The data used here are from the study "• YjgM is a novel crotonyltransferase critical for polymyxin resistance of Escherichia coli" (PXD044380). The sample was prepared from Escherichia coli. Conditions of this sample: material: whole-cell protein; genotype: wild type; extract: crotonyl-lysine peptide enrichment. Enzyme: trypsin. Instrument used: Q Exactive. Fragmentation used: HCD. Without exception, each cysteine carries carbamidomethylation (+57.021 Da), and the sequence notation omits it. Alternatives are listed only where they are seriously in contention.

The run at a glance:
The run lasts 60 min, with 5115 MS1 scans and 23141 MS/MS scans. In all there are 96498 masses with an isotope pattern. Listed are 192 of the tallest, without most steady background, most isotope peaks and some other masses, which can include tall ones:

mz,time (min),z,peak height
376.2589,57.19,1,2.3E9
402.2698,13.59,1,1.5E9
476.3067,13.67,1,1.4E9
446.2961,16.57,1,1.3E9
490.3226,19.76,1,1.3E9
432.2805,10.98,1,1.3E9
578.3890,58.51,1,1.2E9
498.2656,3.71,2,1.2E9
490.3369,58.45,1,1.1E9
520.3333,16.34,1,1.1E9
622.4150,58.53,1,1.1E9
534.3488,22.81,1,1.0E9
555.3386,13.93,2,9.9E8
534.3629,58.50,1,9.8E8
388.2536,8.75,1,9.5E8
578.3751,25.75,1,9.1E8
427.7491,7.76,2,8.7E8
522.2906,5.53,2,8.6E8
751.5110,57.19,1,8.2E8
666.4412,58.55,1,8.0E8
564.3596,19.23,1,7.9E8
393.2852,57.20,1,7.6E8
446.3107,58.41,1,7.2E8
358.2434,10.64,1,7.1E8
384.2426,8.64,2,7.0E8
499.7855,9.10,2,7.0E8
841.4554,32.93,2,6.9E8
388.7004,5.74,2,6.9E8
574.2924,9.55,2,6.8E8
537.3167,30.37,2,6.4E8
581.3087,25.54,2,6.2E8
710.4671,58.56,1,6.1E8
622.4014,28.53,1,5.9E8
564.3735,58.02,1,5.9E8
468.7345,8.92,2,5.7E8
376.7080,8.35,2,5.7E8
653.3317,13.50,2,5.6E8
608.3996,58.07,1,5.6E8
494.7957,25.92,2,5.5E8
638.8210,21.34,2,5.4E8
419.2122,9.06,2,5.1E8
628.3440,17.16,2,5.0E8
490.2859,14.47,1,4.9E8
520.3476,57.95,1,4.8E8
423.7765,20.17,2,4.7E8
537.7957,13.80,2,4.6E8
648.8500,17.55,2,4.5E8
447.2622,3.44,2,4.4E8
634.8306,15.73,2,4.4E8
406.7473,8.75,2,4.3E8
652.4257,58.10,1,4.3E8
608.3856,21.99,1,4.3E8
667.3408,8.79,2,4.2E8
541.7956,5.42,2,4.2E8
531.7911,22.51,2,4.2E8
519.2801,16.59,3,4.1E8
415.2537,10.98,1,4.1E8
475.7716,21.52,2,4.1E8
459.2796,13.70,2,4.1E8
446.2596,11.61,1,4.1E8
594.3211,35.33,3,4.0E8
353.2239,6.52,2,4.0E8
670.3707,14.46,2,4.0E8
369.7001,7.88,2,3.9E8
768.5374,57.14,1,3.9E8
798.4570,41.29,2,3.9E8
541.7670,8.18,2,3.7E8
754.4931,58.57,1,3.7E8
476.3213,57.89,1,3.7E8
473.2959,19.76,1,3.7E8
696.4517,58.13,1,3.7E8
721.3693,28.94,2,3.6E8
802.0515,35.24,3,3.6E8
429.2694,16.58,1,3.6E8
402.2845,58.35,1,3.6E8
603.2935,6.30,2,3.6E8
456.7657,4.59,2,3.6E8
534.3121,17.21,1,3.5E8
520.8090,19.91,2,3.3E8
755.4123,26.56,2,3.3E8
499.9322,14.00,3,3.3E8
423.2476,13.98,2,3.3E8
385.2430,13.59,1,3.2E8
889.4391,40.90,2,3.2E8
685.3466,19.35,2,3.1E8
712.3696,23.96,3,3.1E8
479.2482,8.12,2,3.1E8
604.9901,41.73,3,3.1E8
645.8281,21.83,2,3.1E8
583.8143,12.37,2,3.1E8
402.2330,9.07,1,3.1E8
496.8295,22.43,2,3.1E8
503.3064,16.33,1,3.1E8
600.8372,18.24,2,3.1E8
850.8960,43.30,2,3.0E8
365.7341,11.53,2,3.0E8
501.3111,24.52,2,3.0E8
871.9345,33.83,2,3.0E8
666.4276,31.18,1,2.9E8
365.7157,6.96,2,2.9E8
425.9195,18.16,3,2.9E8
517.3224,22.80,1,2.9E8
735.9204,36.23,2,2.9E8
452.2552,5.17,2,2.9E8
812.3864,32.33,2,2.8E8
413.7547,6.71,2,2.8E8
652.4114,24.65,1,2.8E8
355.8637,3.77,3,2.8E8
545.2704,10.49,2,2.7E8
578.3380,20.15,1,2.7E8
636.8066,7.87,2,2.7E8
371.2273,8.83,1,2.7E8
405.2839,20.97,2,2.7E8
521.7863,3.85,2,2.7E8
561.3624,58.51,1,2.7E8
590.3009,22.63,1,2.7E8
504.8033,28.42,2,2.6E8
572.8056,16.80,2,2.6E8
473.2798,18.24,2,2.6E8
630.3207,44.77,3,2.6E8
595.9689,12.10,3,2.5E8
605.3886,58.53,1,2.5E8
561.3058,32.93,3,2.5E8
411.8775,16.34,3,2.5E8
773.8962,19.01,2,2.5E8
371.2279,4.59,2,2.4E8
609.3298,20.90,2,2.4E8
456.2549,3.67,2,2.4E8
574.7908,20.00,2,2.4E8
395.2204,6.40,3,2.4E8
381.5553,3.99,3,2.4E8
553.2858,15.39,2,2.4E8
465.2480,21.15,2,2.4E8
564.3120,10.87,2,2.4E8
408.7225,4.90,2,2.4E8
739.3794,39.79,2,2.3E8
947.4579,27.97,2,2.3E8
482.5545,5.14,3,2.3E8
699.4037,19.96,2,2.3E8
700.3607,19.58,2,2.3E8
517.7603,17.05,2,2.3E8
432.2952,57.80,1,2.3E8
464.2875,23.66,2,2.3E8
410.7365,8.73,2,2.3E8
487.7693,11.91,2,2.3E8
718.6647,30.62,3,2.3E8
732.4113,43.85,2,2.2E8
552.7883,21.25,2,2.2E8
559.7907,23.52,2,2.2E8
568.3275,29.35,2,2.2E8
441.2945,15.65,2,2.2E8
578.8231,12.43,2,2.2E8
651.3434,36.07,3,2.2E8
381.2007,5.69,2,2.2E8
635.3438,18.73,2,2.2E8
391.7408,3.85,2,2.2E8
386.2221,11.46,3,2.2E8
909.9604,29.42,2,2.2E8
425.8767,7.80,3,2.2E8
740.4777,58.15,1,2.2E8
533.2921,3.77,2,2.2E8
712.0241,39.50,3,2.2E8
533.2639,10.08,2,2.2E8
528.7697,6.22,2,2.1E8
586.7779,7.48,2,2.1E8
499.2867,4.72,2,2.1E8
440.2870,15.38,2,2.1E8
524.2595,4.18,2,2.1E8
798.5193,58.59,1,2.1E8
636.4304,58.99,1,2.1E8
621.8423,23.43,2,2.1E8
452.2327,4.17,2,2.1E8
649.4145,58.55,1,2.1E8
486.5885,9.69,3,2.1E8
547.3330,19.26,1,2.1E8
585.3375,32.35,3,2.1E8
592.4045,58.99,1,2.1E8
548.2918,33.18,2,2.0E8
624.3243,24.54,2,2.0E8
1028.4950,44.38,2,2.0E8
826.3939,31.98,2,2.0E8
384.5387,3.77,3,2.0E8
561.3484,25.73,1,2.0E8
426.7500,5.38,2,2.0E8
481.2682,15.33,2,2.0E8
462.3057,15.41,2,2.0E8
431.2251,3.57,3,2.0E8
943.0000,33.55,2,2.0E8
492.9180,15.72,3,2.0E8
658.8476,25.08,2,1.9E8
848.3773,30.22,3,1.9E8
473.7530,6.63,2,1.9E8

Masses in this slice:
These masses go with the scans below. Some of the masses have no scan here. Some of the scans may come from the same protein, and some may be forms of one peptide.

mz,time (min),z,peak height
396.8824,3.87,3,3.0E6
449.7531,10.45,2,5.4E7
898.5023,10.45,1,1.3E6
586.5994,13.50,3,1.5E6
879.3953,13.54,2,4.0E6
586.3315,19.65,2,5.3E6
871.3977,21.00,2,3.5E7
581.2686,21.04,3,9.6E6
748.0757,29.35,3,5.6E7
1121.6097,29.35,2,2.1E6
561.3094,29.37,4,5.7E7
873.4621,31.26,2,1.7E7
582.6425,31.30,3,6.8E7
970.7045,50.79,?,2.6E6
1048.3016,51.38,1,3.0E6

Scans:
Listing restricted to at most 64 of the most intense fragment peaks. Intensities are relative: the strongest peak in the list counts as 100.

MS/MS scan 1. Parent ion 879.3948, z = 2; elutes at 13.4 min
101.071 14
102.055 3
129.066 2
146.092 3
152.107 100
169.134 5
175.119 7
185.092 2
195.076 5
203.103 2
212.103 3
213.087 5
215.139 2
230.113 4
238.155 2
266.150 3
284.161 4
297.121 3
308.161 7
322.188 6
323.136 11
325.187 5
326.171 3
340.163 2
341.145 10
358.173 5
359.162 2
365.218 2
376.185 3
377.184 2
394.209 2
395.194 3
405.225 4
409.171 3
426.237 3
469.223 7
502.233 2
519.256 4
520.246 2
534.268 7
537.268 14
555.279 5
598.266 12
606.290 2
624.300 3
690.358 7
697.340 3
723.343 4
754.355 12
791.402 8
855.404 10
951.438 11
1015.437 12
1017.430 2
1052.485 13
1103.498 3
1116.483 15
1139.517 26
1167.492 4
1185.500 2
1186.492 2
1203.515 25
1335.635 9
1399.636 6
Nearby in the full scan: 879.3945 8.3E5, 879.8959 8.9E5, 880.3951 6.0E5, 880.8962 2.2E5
What each peak is: 175.119 [y1]; 322.188 [y2]; 469.223 [y3]; 598.266 [y4]; 697.340 [y5]; 754.355 [y6]; 855.404 [y7]; 1015.437 [y8]; 1116.483 [y9]; 1203.515 [y10]; 1399.636 [y11]; 555.279 [b4]; 405.225 [y3-CH4SO]; 534.268 [y4-CH4SO]; 690.358 [y6-CH4SO]; 791.402 [y7-CH4SO]; 951.438 [y8-CH4SO]; 1052.485 [y9-CH4SO]; 1139.517 [y10-CH4SO]; 1185.500 [y10-H2O]; 1186.492 [y10-NH3]; 1335.635 [y11-CH4SO]; 213.087 [b2-H2O]; 341.145 [b3-H2O]; 537.268 [b4-H2O]; 624.300 [b5-H2O]; 102.055 [a1]; 203.103 [a2]; 426.237 [internal TQK[+68.0262]]; 101.071 [Imm-Q]
Putative peptide: ETQK[+68.0262]STCTGVEM[+15.9949]FR, probability 0.99

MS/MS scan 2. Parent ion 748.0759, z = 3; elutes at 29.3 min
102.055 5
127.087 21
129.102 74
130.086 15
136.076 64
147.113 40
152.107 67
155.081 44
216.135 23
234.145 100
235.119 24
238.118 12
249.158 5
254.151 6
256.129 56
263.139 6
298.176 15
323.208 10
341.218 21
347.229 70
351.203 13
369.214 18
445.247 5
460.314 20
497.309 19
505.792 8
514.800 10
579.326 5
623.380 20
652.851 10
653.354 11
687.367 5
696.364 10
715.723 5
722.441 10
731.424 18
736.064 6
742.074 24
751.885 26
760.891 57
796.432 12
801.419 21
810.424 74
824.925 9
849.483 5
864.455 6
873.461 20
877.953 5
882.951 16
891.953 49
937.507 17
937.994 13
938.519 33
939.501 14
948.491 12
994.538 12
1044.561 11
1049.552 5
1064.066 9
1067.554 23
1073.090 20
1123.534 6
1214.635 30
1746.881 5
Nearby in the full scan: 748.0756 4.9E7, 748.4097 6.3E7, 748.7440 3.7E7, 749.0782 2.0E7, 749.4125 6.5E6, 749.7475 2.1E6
What each peak is: 147.113 [y1]; 234.145 [y2]; 347.229 [y3]; 460.314 [y4]; 623.380 [y5]; 722.441 [y6]; 938.519 [y8]; 1067.554 [y9]; 1214.635 [y10]; 824.925 [y13^2]; 873.461 [y14^2]; 937.507 [y15^2]; 1044.561 [y17^2]; 1073.090 [y18^2]; 715.723 [y18^3]; 155.081 [b2]; 256.129 [b3]; 369.214 [b4]; 497.309 [b5]; 249.158 [b5^2]; 731.424 [b7]; 514.800 [b9^2]; 652.851 [b11^2]; 696.364 [b12^2]; 760.891 [b13^2]; 810.424 [b14^2]; 891.953 [b15^2]; 948.491 [b16^2]; 129.102 [y1-H2O]; 130.086 [y1-NH3]; 216.135 [y2-H2O]; 1049.552 [y9-H2O]; 864.455 [y14-H2O^2]; 1064.066 [y18-H2O^2]; 238.118 [b3-H2O]; 351.203 [b4-H2O]; 505.792 [b9-H2O^2]; 579.326 [b10-H2O^2]; 687.367 [b12-H2O^2]; 751.885 [b13-H2O^2]; 801.419 [b14-H2O^2]; 882.951 [b15-H2O^2]; 939.501 [b16-H2O^2]; 127.087 [a2]; 341.218 [a4]; 742.074 [parent-H2O^3]; 235.119 [internal PH]; 263.139 [internal VY]; 298.176 [internal TK[+68.0262]]; 445.247 [internal TK[+68.0262]F]; 102.055 [Imm-E]; 136.076 [Imm-Y]; 653.354 [b11^2 M+1]
Putative peptide: PGTIKPHTK[+68.0262]FESEVYILSK, probability 0.90

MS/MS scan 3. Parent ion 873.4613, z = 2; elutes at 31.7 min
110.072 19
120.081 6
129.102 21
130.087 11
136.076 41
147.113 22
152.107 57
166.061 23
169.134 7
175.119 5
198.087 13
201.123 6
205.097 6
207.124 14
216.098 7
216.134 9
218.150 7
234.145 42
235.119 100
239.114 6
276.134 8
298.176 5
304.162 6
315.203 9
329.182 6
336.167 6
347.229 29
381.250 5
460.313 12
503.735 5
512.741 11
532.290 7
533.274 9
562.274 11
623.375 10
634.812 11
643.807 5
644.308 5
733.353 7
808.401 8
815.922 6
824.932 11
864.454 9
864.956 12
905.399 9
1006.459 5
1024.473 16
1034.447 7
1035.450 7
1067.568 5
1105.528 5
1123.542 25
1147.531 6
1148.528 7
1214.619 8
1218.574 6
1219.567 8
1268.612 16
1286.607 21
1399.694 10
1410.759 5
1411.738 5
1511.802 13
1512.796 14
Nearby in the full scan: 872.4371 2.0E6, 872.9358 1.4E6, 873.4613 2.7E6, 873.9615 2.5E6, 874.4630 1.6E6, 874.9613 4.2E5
Relative to scan 2, this peptide measures about 496.30 Da lighter. Recurring here: scan 2's y1, y2, y3, y4, y5, y9 and y13^2. Moved by the same mass, divided by the ion's charge: scan 2's b7 to 235.119 (b2 here), b13^2 to 512.741 (b8^2 here), b14^2 to 562.274 (b9^2 here), b15^2 to 643.807 (b10^2 here).
What each peak is: 147.113 [y1]; 234.145 [y2]; 347.229 [y3]; 460.313 [y4]; 623.375 [y5]; 1067.568 [y9]; 1410.759 [y11]; 1511.802 [y12]; 824.932 [y13^2]; 235.119 [b2]; 336.167 [b3]; 532.290 [b4]; 808.401 [b6]; 1024.473 [b8]; 512.741 [b8^2]; 1123.542 [b9]; 562.274 [b9^2]; 1286.607 [b10]; 643.807 [b10^2]; 1399.694 [b11]; 129.102 [y1-H2O]; 130.087 [y1-NH3]; 216.134 [y2-H2O]; 815.922 [y13-H2O^2]; 1006.459 [b8-H2O]; 503.735 [b8-H2O^2]; 1105.528 [b9-H2O]; 207.124 [a2]; 864.454 [parent-H2O^2]; 201.123 [internal LS]; 239.114 [internal HT]; 298.176 [internal TK[+68.0262]]; 110.072 [Imm-H]; 120.081 [Imm-F]; 136.076 [Imm-Y]; 644.308 [b10^2 M+1]; 864.956 [parent-H2O^2 M+1]; 1512.796 [y12 M+1]
Putative peptide: PHTK[+68.0262]FESEVYILSK, probability 0.90

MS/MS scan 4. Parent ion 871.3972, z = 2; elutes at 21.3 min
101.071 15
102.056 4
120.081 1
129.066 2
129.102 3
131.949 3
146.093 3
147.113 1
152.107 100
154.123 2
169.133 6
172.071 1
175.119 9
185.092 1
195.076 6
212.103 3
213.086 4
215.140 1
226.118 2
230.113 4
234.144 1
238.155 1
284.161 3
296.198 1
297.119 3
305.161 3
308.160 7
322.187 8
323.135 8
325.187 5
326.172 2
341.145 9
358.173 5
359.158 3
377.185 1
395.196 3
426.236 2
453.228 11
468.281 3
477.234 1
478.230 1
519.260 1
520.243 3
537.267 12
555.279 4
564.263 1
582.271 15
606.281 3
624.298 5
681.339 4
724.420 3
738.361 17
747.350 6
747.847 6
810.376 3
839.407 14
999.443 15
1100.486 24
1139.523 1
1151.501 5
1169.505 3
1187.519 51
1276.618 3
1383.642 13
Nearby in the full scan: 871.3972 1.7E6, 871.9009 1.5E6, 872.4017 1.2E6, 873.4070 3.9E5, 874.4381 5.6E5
Compared with scan 1, the neutral mass is about 16.00 Da lighter. Shared peaks include scan 1's b4, y1 and y2. Shifted by that mass: that scan's y3 to 453.228, y4 to 582.271, y5 to 681.339, y6 to 738.361, y7 to 839.407.
What each peak is: 175.119 [y1]; 322.187 [y2]; 453.228 [y3]; 582.271 [y4]; 681.339 [y5]; 738.361 [y6]; 839.407 [y7]; 999.443 [y8]; 1100.486 [y9]; 1187.519 [y10]; 1383.642 [y11]; 359.158 [b3]; 555.279 [b4]; 305.161 [y2-NH3]; 564.263 [y4-H2O]; 1169.505 [y10-H2O]; 747.350 [y12-H2O^2]; 747.847 [y12-NH3^2]; 213.086 [b2-H2O]; 341.145 [b3-H2O]; 537.267 [b4-H2O]; 624.298 [b5-H2O]; 102.056 [a1]; 212.103 [internal TQ-H2O]; 230.113 [internal TQ]; 284.161 [internal K[+68.0262]S]; 325.187 [internal QK[+68.0262]]; 426.236 [internal TQK[+68.0262]]; 101.071 [Imm-Q]; 120.081 [Imm-F]
Putative peptide: ETQK[+68.0262]STCTGVEMFR, probability 0.99

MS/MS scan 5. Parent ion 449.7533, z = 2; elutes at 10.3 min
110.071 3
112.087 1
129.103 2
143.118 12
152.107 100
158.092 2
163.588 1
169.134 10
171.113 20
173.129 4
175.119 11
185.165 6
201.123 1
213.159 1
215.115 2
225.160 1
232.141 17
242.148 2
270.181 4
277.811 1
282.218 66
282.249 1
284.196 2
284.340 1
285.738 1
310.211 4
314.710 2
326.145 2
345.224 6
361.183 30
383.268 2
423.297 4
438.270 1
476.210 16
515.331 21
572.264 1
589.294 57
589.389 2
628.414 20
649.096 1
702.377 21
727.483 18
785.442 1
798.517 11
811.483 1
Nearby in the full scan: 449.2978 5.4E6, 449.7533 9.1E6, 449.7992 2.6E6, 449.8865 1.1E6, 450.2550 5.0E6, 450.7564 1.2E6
What each peak is: 175.119 [y1]; 232.141 [y2]; 361.183 [y3]; 476.210 [y4]; 589.294 [y5]; 702.377 [y6]; 310.211 [b2]; 423.297 [b3]; 158.092 [y1-NH3]; 215.115 [y2-NH3]; 572.264 [y5-NH3]; 169.134 [a1]; 282.218 [a2]; 112.087 [Imm-R-NH3]
Putative peptide: K[+68.0262]LLDEGR, probability 0.99

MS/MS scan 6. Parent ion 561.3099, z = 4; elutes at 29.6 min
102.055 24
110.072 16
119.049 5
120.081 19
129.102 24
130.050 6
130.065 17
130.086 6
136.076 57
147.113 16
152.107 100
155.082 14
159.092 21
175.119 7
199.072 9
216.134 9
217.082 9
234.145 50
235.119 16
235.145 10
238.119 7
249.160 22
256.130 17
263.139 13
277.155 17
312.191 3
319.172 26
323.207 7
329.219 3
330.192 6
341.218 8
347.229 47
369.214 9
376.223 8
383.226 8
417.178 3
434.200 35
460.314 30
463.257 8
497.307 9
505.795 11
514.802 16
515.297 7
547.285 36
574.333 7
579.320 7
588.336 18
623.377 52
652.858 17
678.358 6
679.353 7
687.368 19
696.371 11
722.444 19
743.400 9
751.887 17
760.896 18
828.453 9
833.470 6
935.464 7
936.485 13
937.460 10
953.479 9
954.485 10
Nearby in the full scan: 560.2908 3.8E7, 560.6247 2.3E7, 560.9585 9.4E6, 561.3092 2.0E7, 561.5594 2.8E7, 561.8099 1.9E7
Same neutral mass as scan 2, in a different charge state and at about the same time. The peaks in common include scan 2's b12^2, b13^2, y1, y2, y3, y4, y5 and y6.
What each peak is: 147.113 [y1]; 234.145 [y2]; 347.229 [y3]; 460.314 [y4]; 623.377 [y5]; 312.191 [y5^2]; 722.444 [y6]; 155.082 [b2]; 256.130 [b3]; 369.214 [b4]; 497.307 [b5]; 249.160 [b5^2]; 514.802 [b9^2]; 588.336 [b10^2]; 652.858 [b11^2]; 696.371 [b12^2]; 760.896 [b13^2]; 129.102 [y1-H2O]; 130.086 [y1-NH3]; 216.134 [y2-H2O]; 329.219 [y3-H2O]; 833.470 [y7-H2O]; 238.119 [b3-H2O]; 505.795 [b9-H2O^2]; 579.320 [b10-H2O^2]; 687.368 [b12-H2O^2]; 751.887 [b13-H2O^2]; 341.218 [a4]; 199.072 [internal ES-H2O]; 217.082 [internal ES]; 235.119 [internal PH]; 235.145 [internal VY-CO]; 263.139 [internal VY]; 277.155 [internal YI]; 376.223 [internal VYI]; 679.353 [internal PHTK[+68.0262]F]; 102.055 [Imm-E]; 110.072 [Imm-H]; 120.081 [Imm-F]; 136.076 [Imm-Y]
Putative peptide: PGTIKPHTK[+68.0262]FESEVYILSK, probability 0.85

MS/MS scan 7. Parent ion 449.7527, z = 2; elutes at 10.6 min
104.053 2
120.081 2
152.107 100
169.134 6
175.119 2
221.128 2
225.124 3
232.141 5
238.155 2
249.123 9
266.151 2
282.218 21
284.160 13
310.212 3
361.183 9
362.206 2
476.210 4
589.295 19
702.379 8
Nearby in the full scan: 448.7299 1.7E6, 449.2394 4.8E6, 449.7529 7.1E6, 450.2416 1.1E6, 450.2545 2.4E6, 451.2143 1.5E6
The same precursor as scan 5 and at about the same time. The peaks in common include scan 5's b2, y1, y2, y3, y4, y5 and y6.
What each peak is: 175.119 [y1]; 232.141 [y2]; 361.183 [y3]; 476.210 [y4]; 589.295 [y5]; 702.379 [y6]; 310.212 [b2]; 169.134 [a1]; 282.218 [a2]
Putative peptide: K[+68.0262]LLDEGR, probability 0.99

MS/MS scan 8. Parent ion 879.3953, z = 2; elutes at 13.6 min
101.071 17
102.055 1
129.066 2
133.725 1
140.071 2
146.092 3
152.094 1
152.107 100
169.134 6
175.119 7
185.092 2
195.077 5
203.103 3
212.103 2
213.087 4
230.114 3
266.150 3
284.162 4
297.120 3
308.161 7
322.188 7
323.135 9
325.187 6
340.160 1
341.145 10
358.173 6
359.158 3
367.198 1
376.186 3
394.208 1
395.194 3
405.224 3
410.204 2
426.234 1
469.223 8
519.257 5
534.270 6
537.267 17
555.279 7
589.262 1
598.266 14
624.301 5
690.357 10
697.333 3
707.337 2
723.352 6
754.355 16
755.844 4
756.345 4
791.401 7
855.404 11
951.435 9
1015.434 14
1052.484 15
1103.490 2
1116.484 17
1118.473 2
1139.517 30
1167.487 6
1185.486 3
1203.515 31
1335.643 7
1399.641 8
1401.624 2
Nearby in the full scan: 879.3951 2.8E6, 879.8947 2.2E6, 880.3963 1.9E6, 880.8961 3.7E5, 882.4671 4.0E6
Same precursor as scan 1 and at about the same time. Recurring here: scan 1's y4, y5, y6, y7, y8, y9, y10 and y11.
What each peak is: 175.119 [y1]; 322.188 [y2]; 469.223 [y3]; 598.266 [y4]; 697.333 [y5]; 754.355 [y6]; 855.404 [y7]; 1015.434 [y8]; 1116.484 [y9]; 1203.515 [y10]; 1399.641 [y11]; 359.158 [b3]; 555.279 [b4]; 405.224 [y3-CH4SO]; 534.270 [y4-CH4SO]; 690.357 [y6-CH4SO]; 791.401 [y7-CH4SO]; 951.435 [y8-CH4SO]; 1052.484 [y9-CH4SO]; 1139.517 [y10-CH4SO]; 1335.643 [y11-CH4SO]; 755.844 [y12-NH3^2]; 213.087 [b2-H2O]; 341.145 [b3-H2O]; 537.267 [b4-H2O]; 624.301 [b5-H2O]; 102.055 [a1]; 203.103 [a2]; 426.234 [internal TQK[+68.0262]]; 101.071 [Imm-Q]; 756.345 [y12-NH3^2 M+1]
Putative peptide: ETQK[+68.0262]STCTGVEM[+15.9949]FR, probability 0.99

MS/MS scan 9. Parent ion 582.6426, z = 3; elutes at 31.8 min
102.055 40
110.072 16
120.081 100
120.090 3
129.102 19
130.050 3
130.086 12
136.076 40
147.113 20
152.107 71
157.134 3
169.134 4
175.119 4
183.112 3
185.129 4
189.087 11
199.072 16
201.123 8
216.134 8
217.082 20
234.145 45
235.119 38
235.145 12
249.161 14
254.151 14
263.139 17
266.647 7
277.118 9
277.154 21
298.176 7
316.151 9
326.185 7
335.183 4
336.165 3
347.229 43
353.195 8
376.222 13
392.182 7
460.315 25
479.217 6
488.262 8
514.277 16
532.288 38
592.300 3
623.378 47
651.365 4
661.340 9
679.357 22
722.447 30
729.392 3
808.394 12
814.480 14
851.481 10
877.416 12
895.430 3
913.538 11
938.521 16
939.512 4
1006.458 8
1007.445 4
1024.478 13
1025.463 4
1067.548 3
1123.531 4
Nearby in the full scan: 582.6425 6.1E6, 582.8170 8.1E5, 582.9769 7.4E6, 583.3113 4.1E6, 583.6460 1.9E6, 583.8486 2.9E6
Same neutral mass as scan 3, in a different charge state and at about the same time. The peaks in common include scan 3's b6, b8, b9, y1, y2, y3, y4 and y5.
What each peak is: 147.113 [y1]; 234.145 [y2]; 347.229 [y3]; 460.315 [y4]; 623.378 [y5]; 722.447 [y6]; 851.481 [y7]; 938.521 [y8]; 235.119 [b2]; 336.165 [b3]; 532.288 [b4]; 266.647 [b4^2]; 679.357 [b5]; 808.394 [b6]; 895.430 [b7]; 1024.478 [b8]; 1123.531 [b9]; 129.102 [y1-H2O]; 130.086 [y1-NH3]; 216.134 [y2-H2O]; 514.277 [b4-H2O]; 661.340 [b5-H2O]; 877.416 [b7-H2O]; 1006.458 [b8-H2O]; 1007.445 [b8-NH3]; 651.365 [a5]; 183.112 [internal LS-H2O]; 189.087 [internal ES-CO]; 199.072 [internal ES-H2O]; 201.123 [internal LS]; 217.082 [internal ES]; 235.145 [internal VY-CO]; 249.161 [internal YI-CO]; 263.139 [internal VY]; 277.118 [internal FE]; 277.154 [internal YI]; 298.176 [internal TK[+68.0262]]; 316.151 [internal SEV]; 376.222 [internal VYI]; 392.182 [internal EVY]; 479.217 [internal SEVY]; 102.055 [Imm-E]; 110.072 [Imm-H]; 120.081 [Imm-F]; 136.076 [Imm-Y]
Putative peptide: PHTK[+68.0262]FESEVYILSK, probability 0.90

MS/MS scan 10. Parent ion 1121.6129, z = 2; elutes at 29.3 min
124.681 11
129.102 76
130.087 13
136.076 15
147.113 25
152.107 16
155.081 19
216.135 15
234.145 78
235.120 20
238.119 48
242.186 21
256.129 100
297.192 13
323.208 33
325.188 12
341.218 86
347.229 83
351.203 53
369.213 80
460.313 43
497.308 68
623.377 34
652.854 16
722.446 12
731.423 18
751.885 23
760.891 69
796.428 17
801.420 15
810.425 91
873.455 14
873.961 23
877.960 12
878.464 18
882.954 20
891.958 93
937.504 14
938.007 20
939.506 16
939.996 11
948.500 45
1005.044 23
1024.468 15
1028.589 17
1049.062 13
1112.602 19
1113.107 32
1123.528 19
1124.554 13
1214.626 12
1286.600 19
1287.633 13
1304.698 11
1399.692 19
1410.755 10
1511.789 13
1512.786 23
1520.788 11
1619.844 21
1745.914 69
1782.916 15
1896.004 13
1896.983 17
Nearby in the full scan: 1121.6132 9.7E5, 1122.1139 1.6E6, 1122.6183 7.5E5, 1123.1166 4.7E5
Same neutral mass as scan 6, at another charge and at about the same time. The peaks in common include scan 6's b11^2, b13^2, y1, y2, y3, y4, y5 and y6.
What each peak is: 147.113 [y1]; 234.145 [y2]; 347.229 [y3]; 460.313 [y4]; 623.377 [y5]; 722.446 [y6]; 1214.626 [y10]; 1410.755 [y11]; 1511.789 [y12]; 1745.914 [y14]; 873.455 [y14^2]; 937.504 [y15^2]; 155.081 [b2]; 256.129 [b3]; 369.213 [b4]; 497.308 [b5]; 731.423 [b7]; 1028.589 [b9]; 1304.698 [b11]; 652.854 [b11^2]; 1520.788 [b13]; 760.891 [b13^2]; 1619.844 [b14]; 810.425 [b14^2]; 1782.916 [b15]; 891.958 [b15^2]; 1896.004 [b16]; 948.500 [b16^2]; 1005.044 [b17^2]; 129.102 [y1-H2O]; 130.087 [y1-NH3]; 216.135 [y2-H2O]; 238.119 [b3-H2O]; 351.203 [b4-H2O]; 751.885 [b13-H2O^2]; 801.420 [b14-H2O^2]; 882.954 [b15-H2O^2]; 341.218 [a4]; 1112.602 [parent-H2O^2]; 1113.107 [parent-NH3^2]; 235.120 [internal PH]; 242.186 [internal IK]; 136.076 [Imm-Y]; 873.961 [y14^2 M+1]; 938.007 [y15^2 M+1]; 1512.786 [y12 M+1]
Putative peptide: PGTIKPHTK[+68.0262]FESEVYILSK, probability 0.90

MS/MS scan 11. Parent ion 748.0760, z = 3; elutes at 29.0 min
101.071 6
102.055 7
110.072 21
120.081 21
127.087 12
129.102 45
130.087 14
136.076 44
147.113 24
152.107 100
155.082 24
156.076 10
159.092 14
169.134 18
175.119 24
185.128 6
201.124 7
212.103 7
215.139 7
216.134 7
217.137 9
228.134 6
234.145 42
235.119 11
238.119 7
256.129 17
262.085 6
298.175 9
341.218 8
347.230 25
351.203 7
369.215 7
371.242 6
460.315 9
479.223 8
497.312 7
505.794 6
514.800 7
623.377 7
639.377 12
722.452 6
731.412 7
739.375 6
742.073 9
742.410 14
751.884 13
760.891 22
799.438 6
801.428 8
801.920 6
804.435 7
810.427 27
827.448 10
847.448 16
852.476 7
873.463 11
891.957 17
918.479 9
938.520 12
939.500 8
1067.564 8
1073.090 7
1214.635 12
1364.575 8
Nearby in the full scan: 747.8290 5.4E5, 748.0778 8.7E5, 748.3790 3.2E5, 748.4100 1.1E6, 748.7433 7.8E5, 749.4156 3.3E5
Same precursor as scan 2 and at about the same time. The peaks in common include scan 2's y4, y5, y6, y8, y9, y10, y14^2 and y18^2.
What each peak is: 147.113 [y1]; 234.145 [y2]; 347.230 [y3]; 460.315 [y4]; 623.377 [y5]; 722.452 [y6]; 938.520 [y8]; 1067.564 [y9]; 1214.635 [y10]; 873.463 [y14^2]; 1073.090 [y18^2]; 155.082 [b2]; 256.129 [b3]; 369.215 [b4]; 497.312 [b5]; 514.800 [b9^2]; 760.891 [b13^2]; 810.427 [b14^2]; 891.957 [b15^2]; 129.102 [y1-H2O]; 130.087 [y1-NH3]; 216.134 [y2-H2O]; 238.119 [b3-H2O]; 351.203 [b4-H2O]; 505.794 [b9-H2O^2]; 751.884 [b13-H2O^2]; 801.428 [b14-H2O^2]; 801.920 [b14-NH3^2]; 939.500 [b16-H2O^2]; 127.087 [a2]; 228.134 [a3]; 341.218 [a4]; 742.073 [parent-H2O^3]; 742.410 [parent-NH3^3]; 201.124 [internal LS]; 215.139 [internal TI]; 235.119 [internal PH]; 298.175 [internal TK[+68.0262]]; 102.055 [Imm-E]; 110.072 [Imm-H]; 120.081 [Imm-F]; 136.076 [Imm-Y]
Putative peptide: PGTIKPHTK[+68.0262]FESEVYILSK, probability 0.90

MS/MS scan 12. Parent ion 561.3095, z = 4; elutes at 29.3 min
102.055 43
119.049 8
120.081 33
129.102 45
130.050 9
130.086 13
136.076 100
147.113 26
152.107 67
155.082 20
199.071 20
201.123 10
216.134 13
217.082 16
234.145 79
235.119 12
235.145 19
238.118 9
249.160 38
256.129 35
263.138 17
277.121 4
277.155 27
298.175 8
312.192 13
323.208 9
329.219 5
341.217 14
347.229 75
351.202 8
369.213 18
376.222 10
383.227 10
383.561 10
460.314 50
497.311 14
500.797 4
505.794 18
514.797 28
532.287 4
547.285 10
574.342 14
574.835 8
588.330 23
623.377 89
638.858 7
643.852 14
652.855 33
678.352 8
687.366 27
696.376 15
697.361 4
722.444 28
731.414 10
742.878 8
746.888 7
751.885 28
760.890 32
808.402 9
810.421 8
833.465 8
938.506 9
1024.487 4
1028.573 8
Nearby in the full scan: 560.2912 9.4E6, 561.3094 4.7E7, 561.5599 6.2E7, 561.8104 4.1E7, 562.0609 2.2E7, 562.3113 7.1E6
The same precursor as scan 6 and at about the same time. Recurring here: scan 6's b13^2, y1, y2, y3, y4, y5, y5^2 and y6.
What each peak is: 147.113 [y1]; 234.145 [y2]; 347.229 [y3]; 460.314 [y4]; 623.377 [y5]; 312.192 [y5^2]; 722.444 [y6]; 938.506 [y8]; 155.082 [b2]; 256.129 [b3]; 369.213 [b4]; 497.311 [b5]; 249.160 [b5^2]; 731.414 [b7]; 514.797 [b9^2]; 588.330 [b10^2]; 652.855 [b11^2]; 696.376 [b12^2]; 760.890 [b13^2]; 810.421 [b14^2]; 129.102 [y1-H2O]; 130.086 [y1-NH3]; 216.134 [y2-H2O]; 329.219 [y3-H2O]; 833.465 [y7-H2O]; 697.361 [y11-NH3^2]; 238.118 [b3-H2O]; 351.202 [b4-H2O]; 505.794 [b9-H2O^2]; 643.852 [b11-H2O^2]; 687.366 [b12-H2O^2]; 751.885 [b13-H2O^2]; 341.217 [a4]; 199.071 [internal ES-H2O]; 201.123 [internal LS]; 217.082 [internal ES]; 235.119 [internal PH]; 235.145 [internal VY-CO]; 263.138 [internal VY]; 277.155 [internal YI]; 298.175 [internal TK[+68.0262]]; 376.222 [internal VYI]; 532.287 [internal PHTK[+68.0262]]; 808.402 [internal PHTK[+68.0262]FE]; 102.055 [Imm-E]; 120.081 [Imm-F]; 136.076 [Imm-Y]
Putative peptide: PGTIKPHTK[+68.0262]FESEVYILSK, probability 0.85 / PGTIK[+68.0262]PHTKFESEVYILSK, probability 0.05
Positional isomers that this scan does not fully resolve.

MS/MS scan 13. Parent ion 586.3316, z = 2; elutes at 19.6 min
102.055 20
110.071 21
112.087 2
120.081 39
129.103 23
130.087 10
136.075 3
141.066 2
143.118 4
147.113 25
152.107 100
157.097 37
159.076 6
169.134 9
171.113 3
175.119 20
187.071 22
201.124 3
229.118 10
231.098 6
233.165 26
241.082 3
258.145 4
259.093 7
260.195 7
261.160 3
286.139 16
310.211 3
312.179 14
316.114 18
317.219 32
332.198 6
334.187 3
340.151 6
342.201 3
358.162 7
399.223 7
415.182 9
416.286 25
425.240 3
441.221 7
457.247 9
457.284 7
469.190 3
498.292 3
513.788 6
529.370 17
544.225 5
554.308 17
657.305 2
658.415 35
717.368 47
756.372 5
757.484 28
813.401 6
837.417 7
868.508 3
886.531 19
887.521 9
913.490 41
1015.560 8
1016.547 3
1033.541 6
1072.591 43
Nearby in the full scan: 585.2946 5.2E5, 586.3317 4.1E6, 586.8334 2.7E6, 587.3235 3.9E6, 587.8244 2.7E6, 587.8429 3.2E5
What each peak is: 147.113 [y1]; 260.195 [y2]; 317.219 [y3]; 416.286 [y4]; 529.370 [y5]; 658.415 [y6]; 757.484 [y7]; 886.531 [y8]; 1015.560 [y9]; 1072.591 [y10]; 157.097 [b2]; 286.139 [b3]; 415.182 [b4]; 756.372 [b7]; 130.087 [y1-NH3]; 868.508 [y8-H2O]; 129.103 [a2]; 258.145 [a3]; 316.114 [internal GEE]; 340.151 [internal EEV-H2O]; 342.201 [internal VEI]; 358.162 [internal EEV]; 399.223 [internal EIVG]; 102.055 [Imm-E]
Putative peptide: VGEEVEIVGIK, probability 0.99

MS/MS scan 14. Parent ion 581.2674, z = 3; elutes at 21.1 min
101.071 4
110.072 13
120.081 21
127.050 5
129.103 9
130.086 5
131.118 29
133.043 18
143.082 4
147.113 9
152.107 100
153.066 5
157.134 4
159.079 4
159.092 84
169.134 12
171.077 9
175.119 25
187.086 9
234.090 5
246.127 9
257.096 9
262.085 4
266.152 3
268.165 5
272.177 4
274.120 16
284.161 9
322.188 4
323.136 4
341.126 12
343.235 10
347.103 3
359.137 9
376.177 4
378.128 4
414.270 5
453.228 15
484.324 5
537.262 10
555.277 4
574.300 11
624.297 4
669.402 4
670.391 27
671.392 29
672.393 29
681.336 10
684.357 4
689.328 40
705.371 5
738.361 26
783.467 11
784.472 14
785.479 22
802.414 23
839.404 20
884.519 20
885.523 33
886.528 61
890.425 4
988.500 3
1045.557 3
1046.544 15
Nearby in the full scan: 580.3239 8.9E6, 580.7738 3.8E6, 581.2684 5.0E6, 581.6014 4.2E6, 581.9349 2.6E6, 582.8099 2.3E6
The same neutral mass as scan 4, in a different charge state and at about the same time. The peaks in common include scan 4's b4, y1, y2, y3, y5, y6 and y7.
What each peak is: 175.119 [y1]; 322.188 [y2]; 453.228 [y3]; 681.336 [y5]; 738.361 [y6]; 839.404 [y7]; 555.277 [b4]; 537.262 [b4-H2O]; 624.297 [b5-H2O]; 101.071 [Imm-Q]; 120.081 [Imm-F]; 133.043 [Imm-C(cam)]
Putative peptide: ETQK[+68.0262]STCTGVEMFR, probability 0.90

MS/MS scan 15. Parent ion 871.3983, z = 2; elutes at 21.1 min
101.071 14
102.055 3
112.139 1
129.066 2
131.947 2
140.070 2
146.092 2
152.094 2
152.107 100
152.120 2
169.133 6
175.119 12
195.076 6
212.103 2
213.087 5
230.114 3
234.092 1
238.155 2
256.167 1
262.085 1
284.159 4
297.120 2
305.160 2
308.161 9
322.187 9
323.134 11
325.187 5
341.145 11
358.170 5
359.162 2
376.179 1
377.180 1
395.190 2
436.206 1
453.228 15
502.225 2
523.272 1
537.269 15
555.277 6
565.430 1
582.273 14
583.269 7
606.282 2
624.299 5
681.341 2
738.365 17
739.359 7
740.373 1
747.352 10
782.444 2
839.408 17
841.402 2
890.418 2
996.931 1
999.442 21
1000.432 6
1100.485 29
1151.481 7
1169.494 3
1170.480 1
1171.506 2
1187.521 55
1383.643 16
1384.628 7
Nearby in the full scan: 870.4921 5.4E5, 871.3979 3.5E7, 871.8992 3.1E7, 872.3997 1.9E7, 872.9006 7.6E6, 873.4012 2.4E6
Same neutral mass as scan 14, in a different charge state and at about the same time. Recurring here: that scan's b4, y1, y2, y3, y5, y6 and y7.
What each peak is: 175.119 [y1]; 322.187 [y2]; 453.228 [y3]; 582.273 [y4]; 681.341 [y5]; 738.365 [y6]; 839.408 [y7]; 999.442 [y8]; 1100.485 [y9]; 1187.521 [y10]; 1383.643 [y11]; 359.162 [b3]; 555.277 [b4]; 305.160 [y2-NH3]; 436.206 [y3-NH3]; 1170.480 [y10-NH3]; 747.352 [y12-H2O^2]; 213.087 [b2-H2O]; 341.145 [b3-H2O]; 537.269 [b4-H2O]; 624.299 [b5-H2O]; 102.055 [a1]; 212.103 [internal TQ-H2O]; 230.114 [internal TQ]; 234.092 [internal TC-CO]; 256.167 [internal K[+68.0262]S-CO]; 262.085 [internal TC]; 284.159 [internal K[+68.0262]S]; 325.187 [internal QK[+68.0262]]; 101.071 [Imm-Q]
Putative peptide: ETQK[+68.0262]STCTGVEMFR, probability 0.99

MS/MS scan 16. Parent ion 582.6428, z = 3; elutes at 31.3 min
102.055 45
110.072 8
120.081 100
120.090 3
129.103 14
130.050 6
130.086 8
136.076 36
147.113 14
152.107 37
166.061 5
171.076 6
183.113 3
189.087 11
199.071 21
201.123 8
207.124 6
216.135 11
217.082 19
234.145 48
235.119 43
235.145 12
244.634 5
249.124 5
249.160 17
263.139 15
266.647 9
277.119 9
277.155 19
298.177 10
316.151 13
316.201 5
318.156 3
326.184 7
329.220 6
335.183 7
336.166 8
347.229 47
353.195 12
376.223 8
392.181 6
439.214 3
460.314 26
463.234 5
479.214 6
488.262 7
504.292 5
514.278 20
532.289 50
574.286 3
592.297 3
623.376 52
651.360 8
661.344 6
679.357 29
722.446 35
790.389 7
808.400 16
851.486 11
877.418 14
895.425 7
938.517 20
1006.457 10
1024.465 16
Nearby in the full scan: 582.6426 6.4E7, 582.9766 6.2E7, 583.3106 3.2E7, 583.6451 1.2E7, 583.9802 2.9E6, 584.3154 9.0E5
Same precursor as scan 9 and at about the same time. Recurring here: scan 9's y1, y2, y3, y4, y5, y6, y7 and y8.
What each peak is: 147.113 [y1]; 234.145 [y2]; 347.229 [y3]; 460.314 [y4]; 623.376 [y5]; 722.446 [y6]; 851.486 [y7]; 938.517 [y8]; 235.119 [b2]; 336.166 [b3]; 532.289 [b4]; 266.647 [b4^2]; 679.357 [b5]; 808.400 [b6]; 895.425 [b7]; 1024.465 [b8]; 129.103 [y1-H2O]; 130.086 [y1-NH3]; 216.135 [y2-H2O]; 329.220 [y3-H2O]; 318.156 [b3-H2O]; 514.278 [b4-H2O]; 661.344 [b5-H2O]; 790.389 [b6-H2O]; 877.418 [b7-H2O]; 439.214 [b7-H2O^2]; 1006.457 [b8-H2O]; 207.124 [a2]; 504.292 [a4]; 651.360 [a5]; 183.113 [internal LS-H2O]; 189.087 [internal ES-CO]; 199.071 [internal ES-H2O]; 201.123 [internal LS]; 217.082 [internal ES]; 235.145 [internal VY-CO]; 249.124 [internal FE-CO]; 249.160 [internal YI-CO]; 263.139 [internal VY]; 277.119 [internal FE]; 277.155 [internal YI]; 298.177 [internal TK[+68.0262]]; 316.151 [internal SEV]; 376.223 [internal VYI]; 392.181 [internal EVY]; 479.214 [internal SEVY]; 574.286 [internal TK[+68.0262]FE]; 102.055 [Imm-E]; 110.072 [Imm-H]; 120.081 [Imm-F]; 136.076 [Imm-Y]
Putative peptide: PHTK[+68.0262]FESEVYILSK, probability 0.90

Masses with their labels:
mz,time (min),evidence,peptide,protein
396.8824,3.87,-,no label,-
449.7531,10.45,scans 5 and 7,K[+68.0262]LLDEGR,tufA
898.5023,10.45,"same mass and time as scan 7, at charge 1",K[+68.0262]LLDEGR,tufA
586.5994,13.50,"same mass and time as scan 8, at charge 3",ETQK[+68.0262]STCTGVEM[+15.9949]FR,tufA
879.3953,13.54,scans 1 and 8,ETQK[+68.0262]STCTGVEM[+15.9949]FR,tufA
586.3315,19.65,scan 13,VGEEVEIVGIK,tufA
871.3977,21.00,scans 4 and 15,ETQK[+68.0262]STCTGVEMFR,tufA
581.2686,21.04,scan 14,ETQK[+68.0262]STCTGVEMFR,tufA
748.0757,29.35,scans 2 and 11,PGTIKPHTK[+68.0262]FESEVYILSK,tufA
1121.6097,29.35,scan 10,PGTIKPHTK[+68.0262]FESEVYILSK,tufA
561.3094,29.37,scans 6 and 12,PGTIKPHTK[+68.0262]FESEVYILSK,tufA
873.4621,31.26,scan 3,PHTK[+68.0262]FESEVYILSK,tufA
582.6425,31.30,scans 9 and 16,PHTK[+68.0262]FESEVYILSK,tufA
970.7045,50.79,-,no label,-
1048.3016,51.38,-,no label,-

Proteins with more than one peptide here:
- Scans 1, 2, 3, 4, 5, 6, 7, 8, 9, 10, 11, 12, 13, 14, 15 and 16: 5 peptides of Elongation factor Tu (tufA, P0A6N3). These scans cover residues 239-270 and 296-314 of its 394 residues.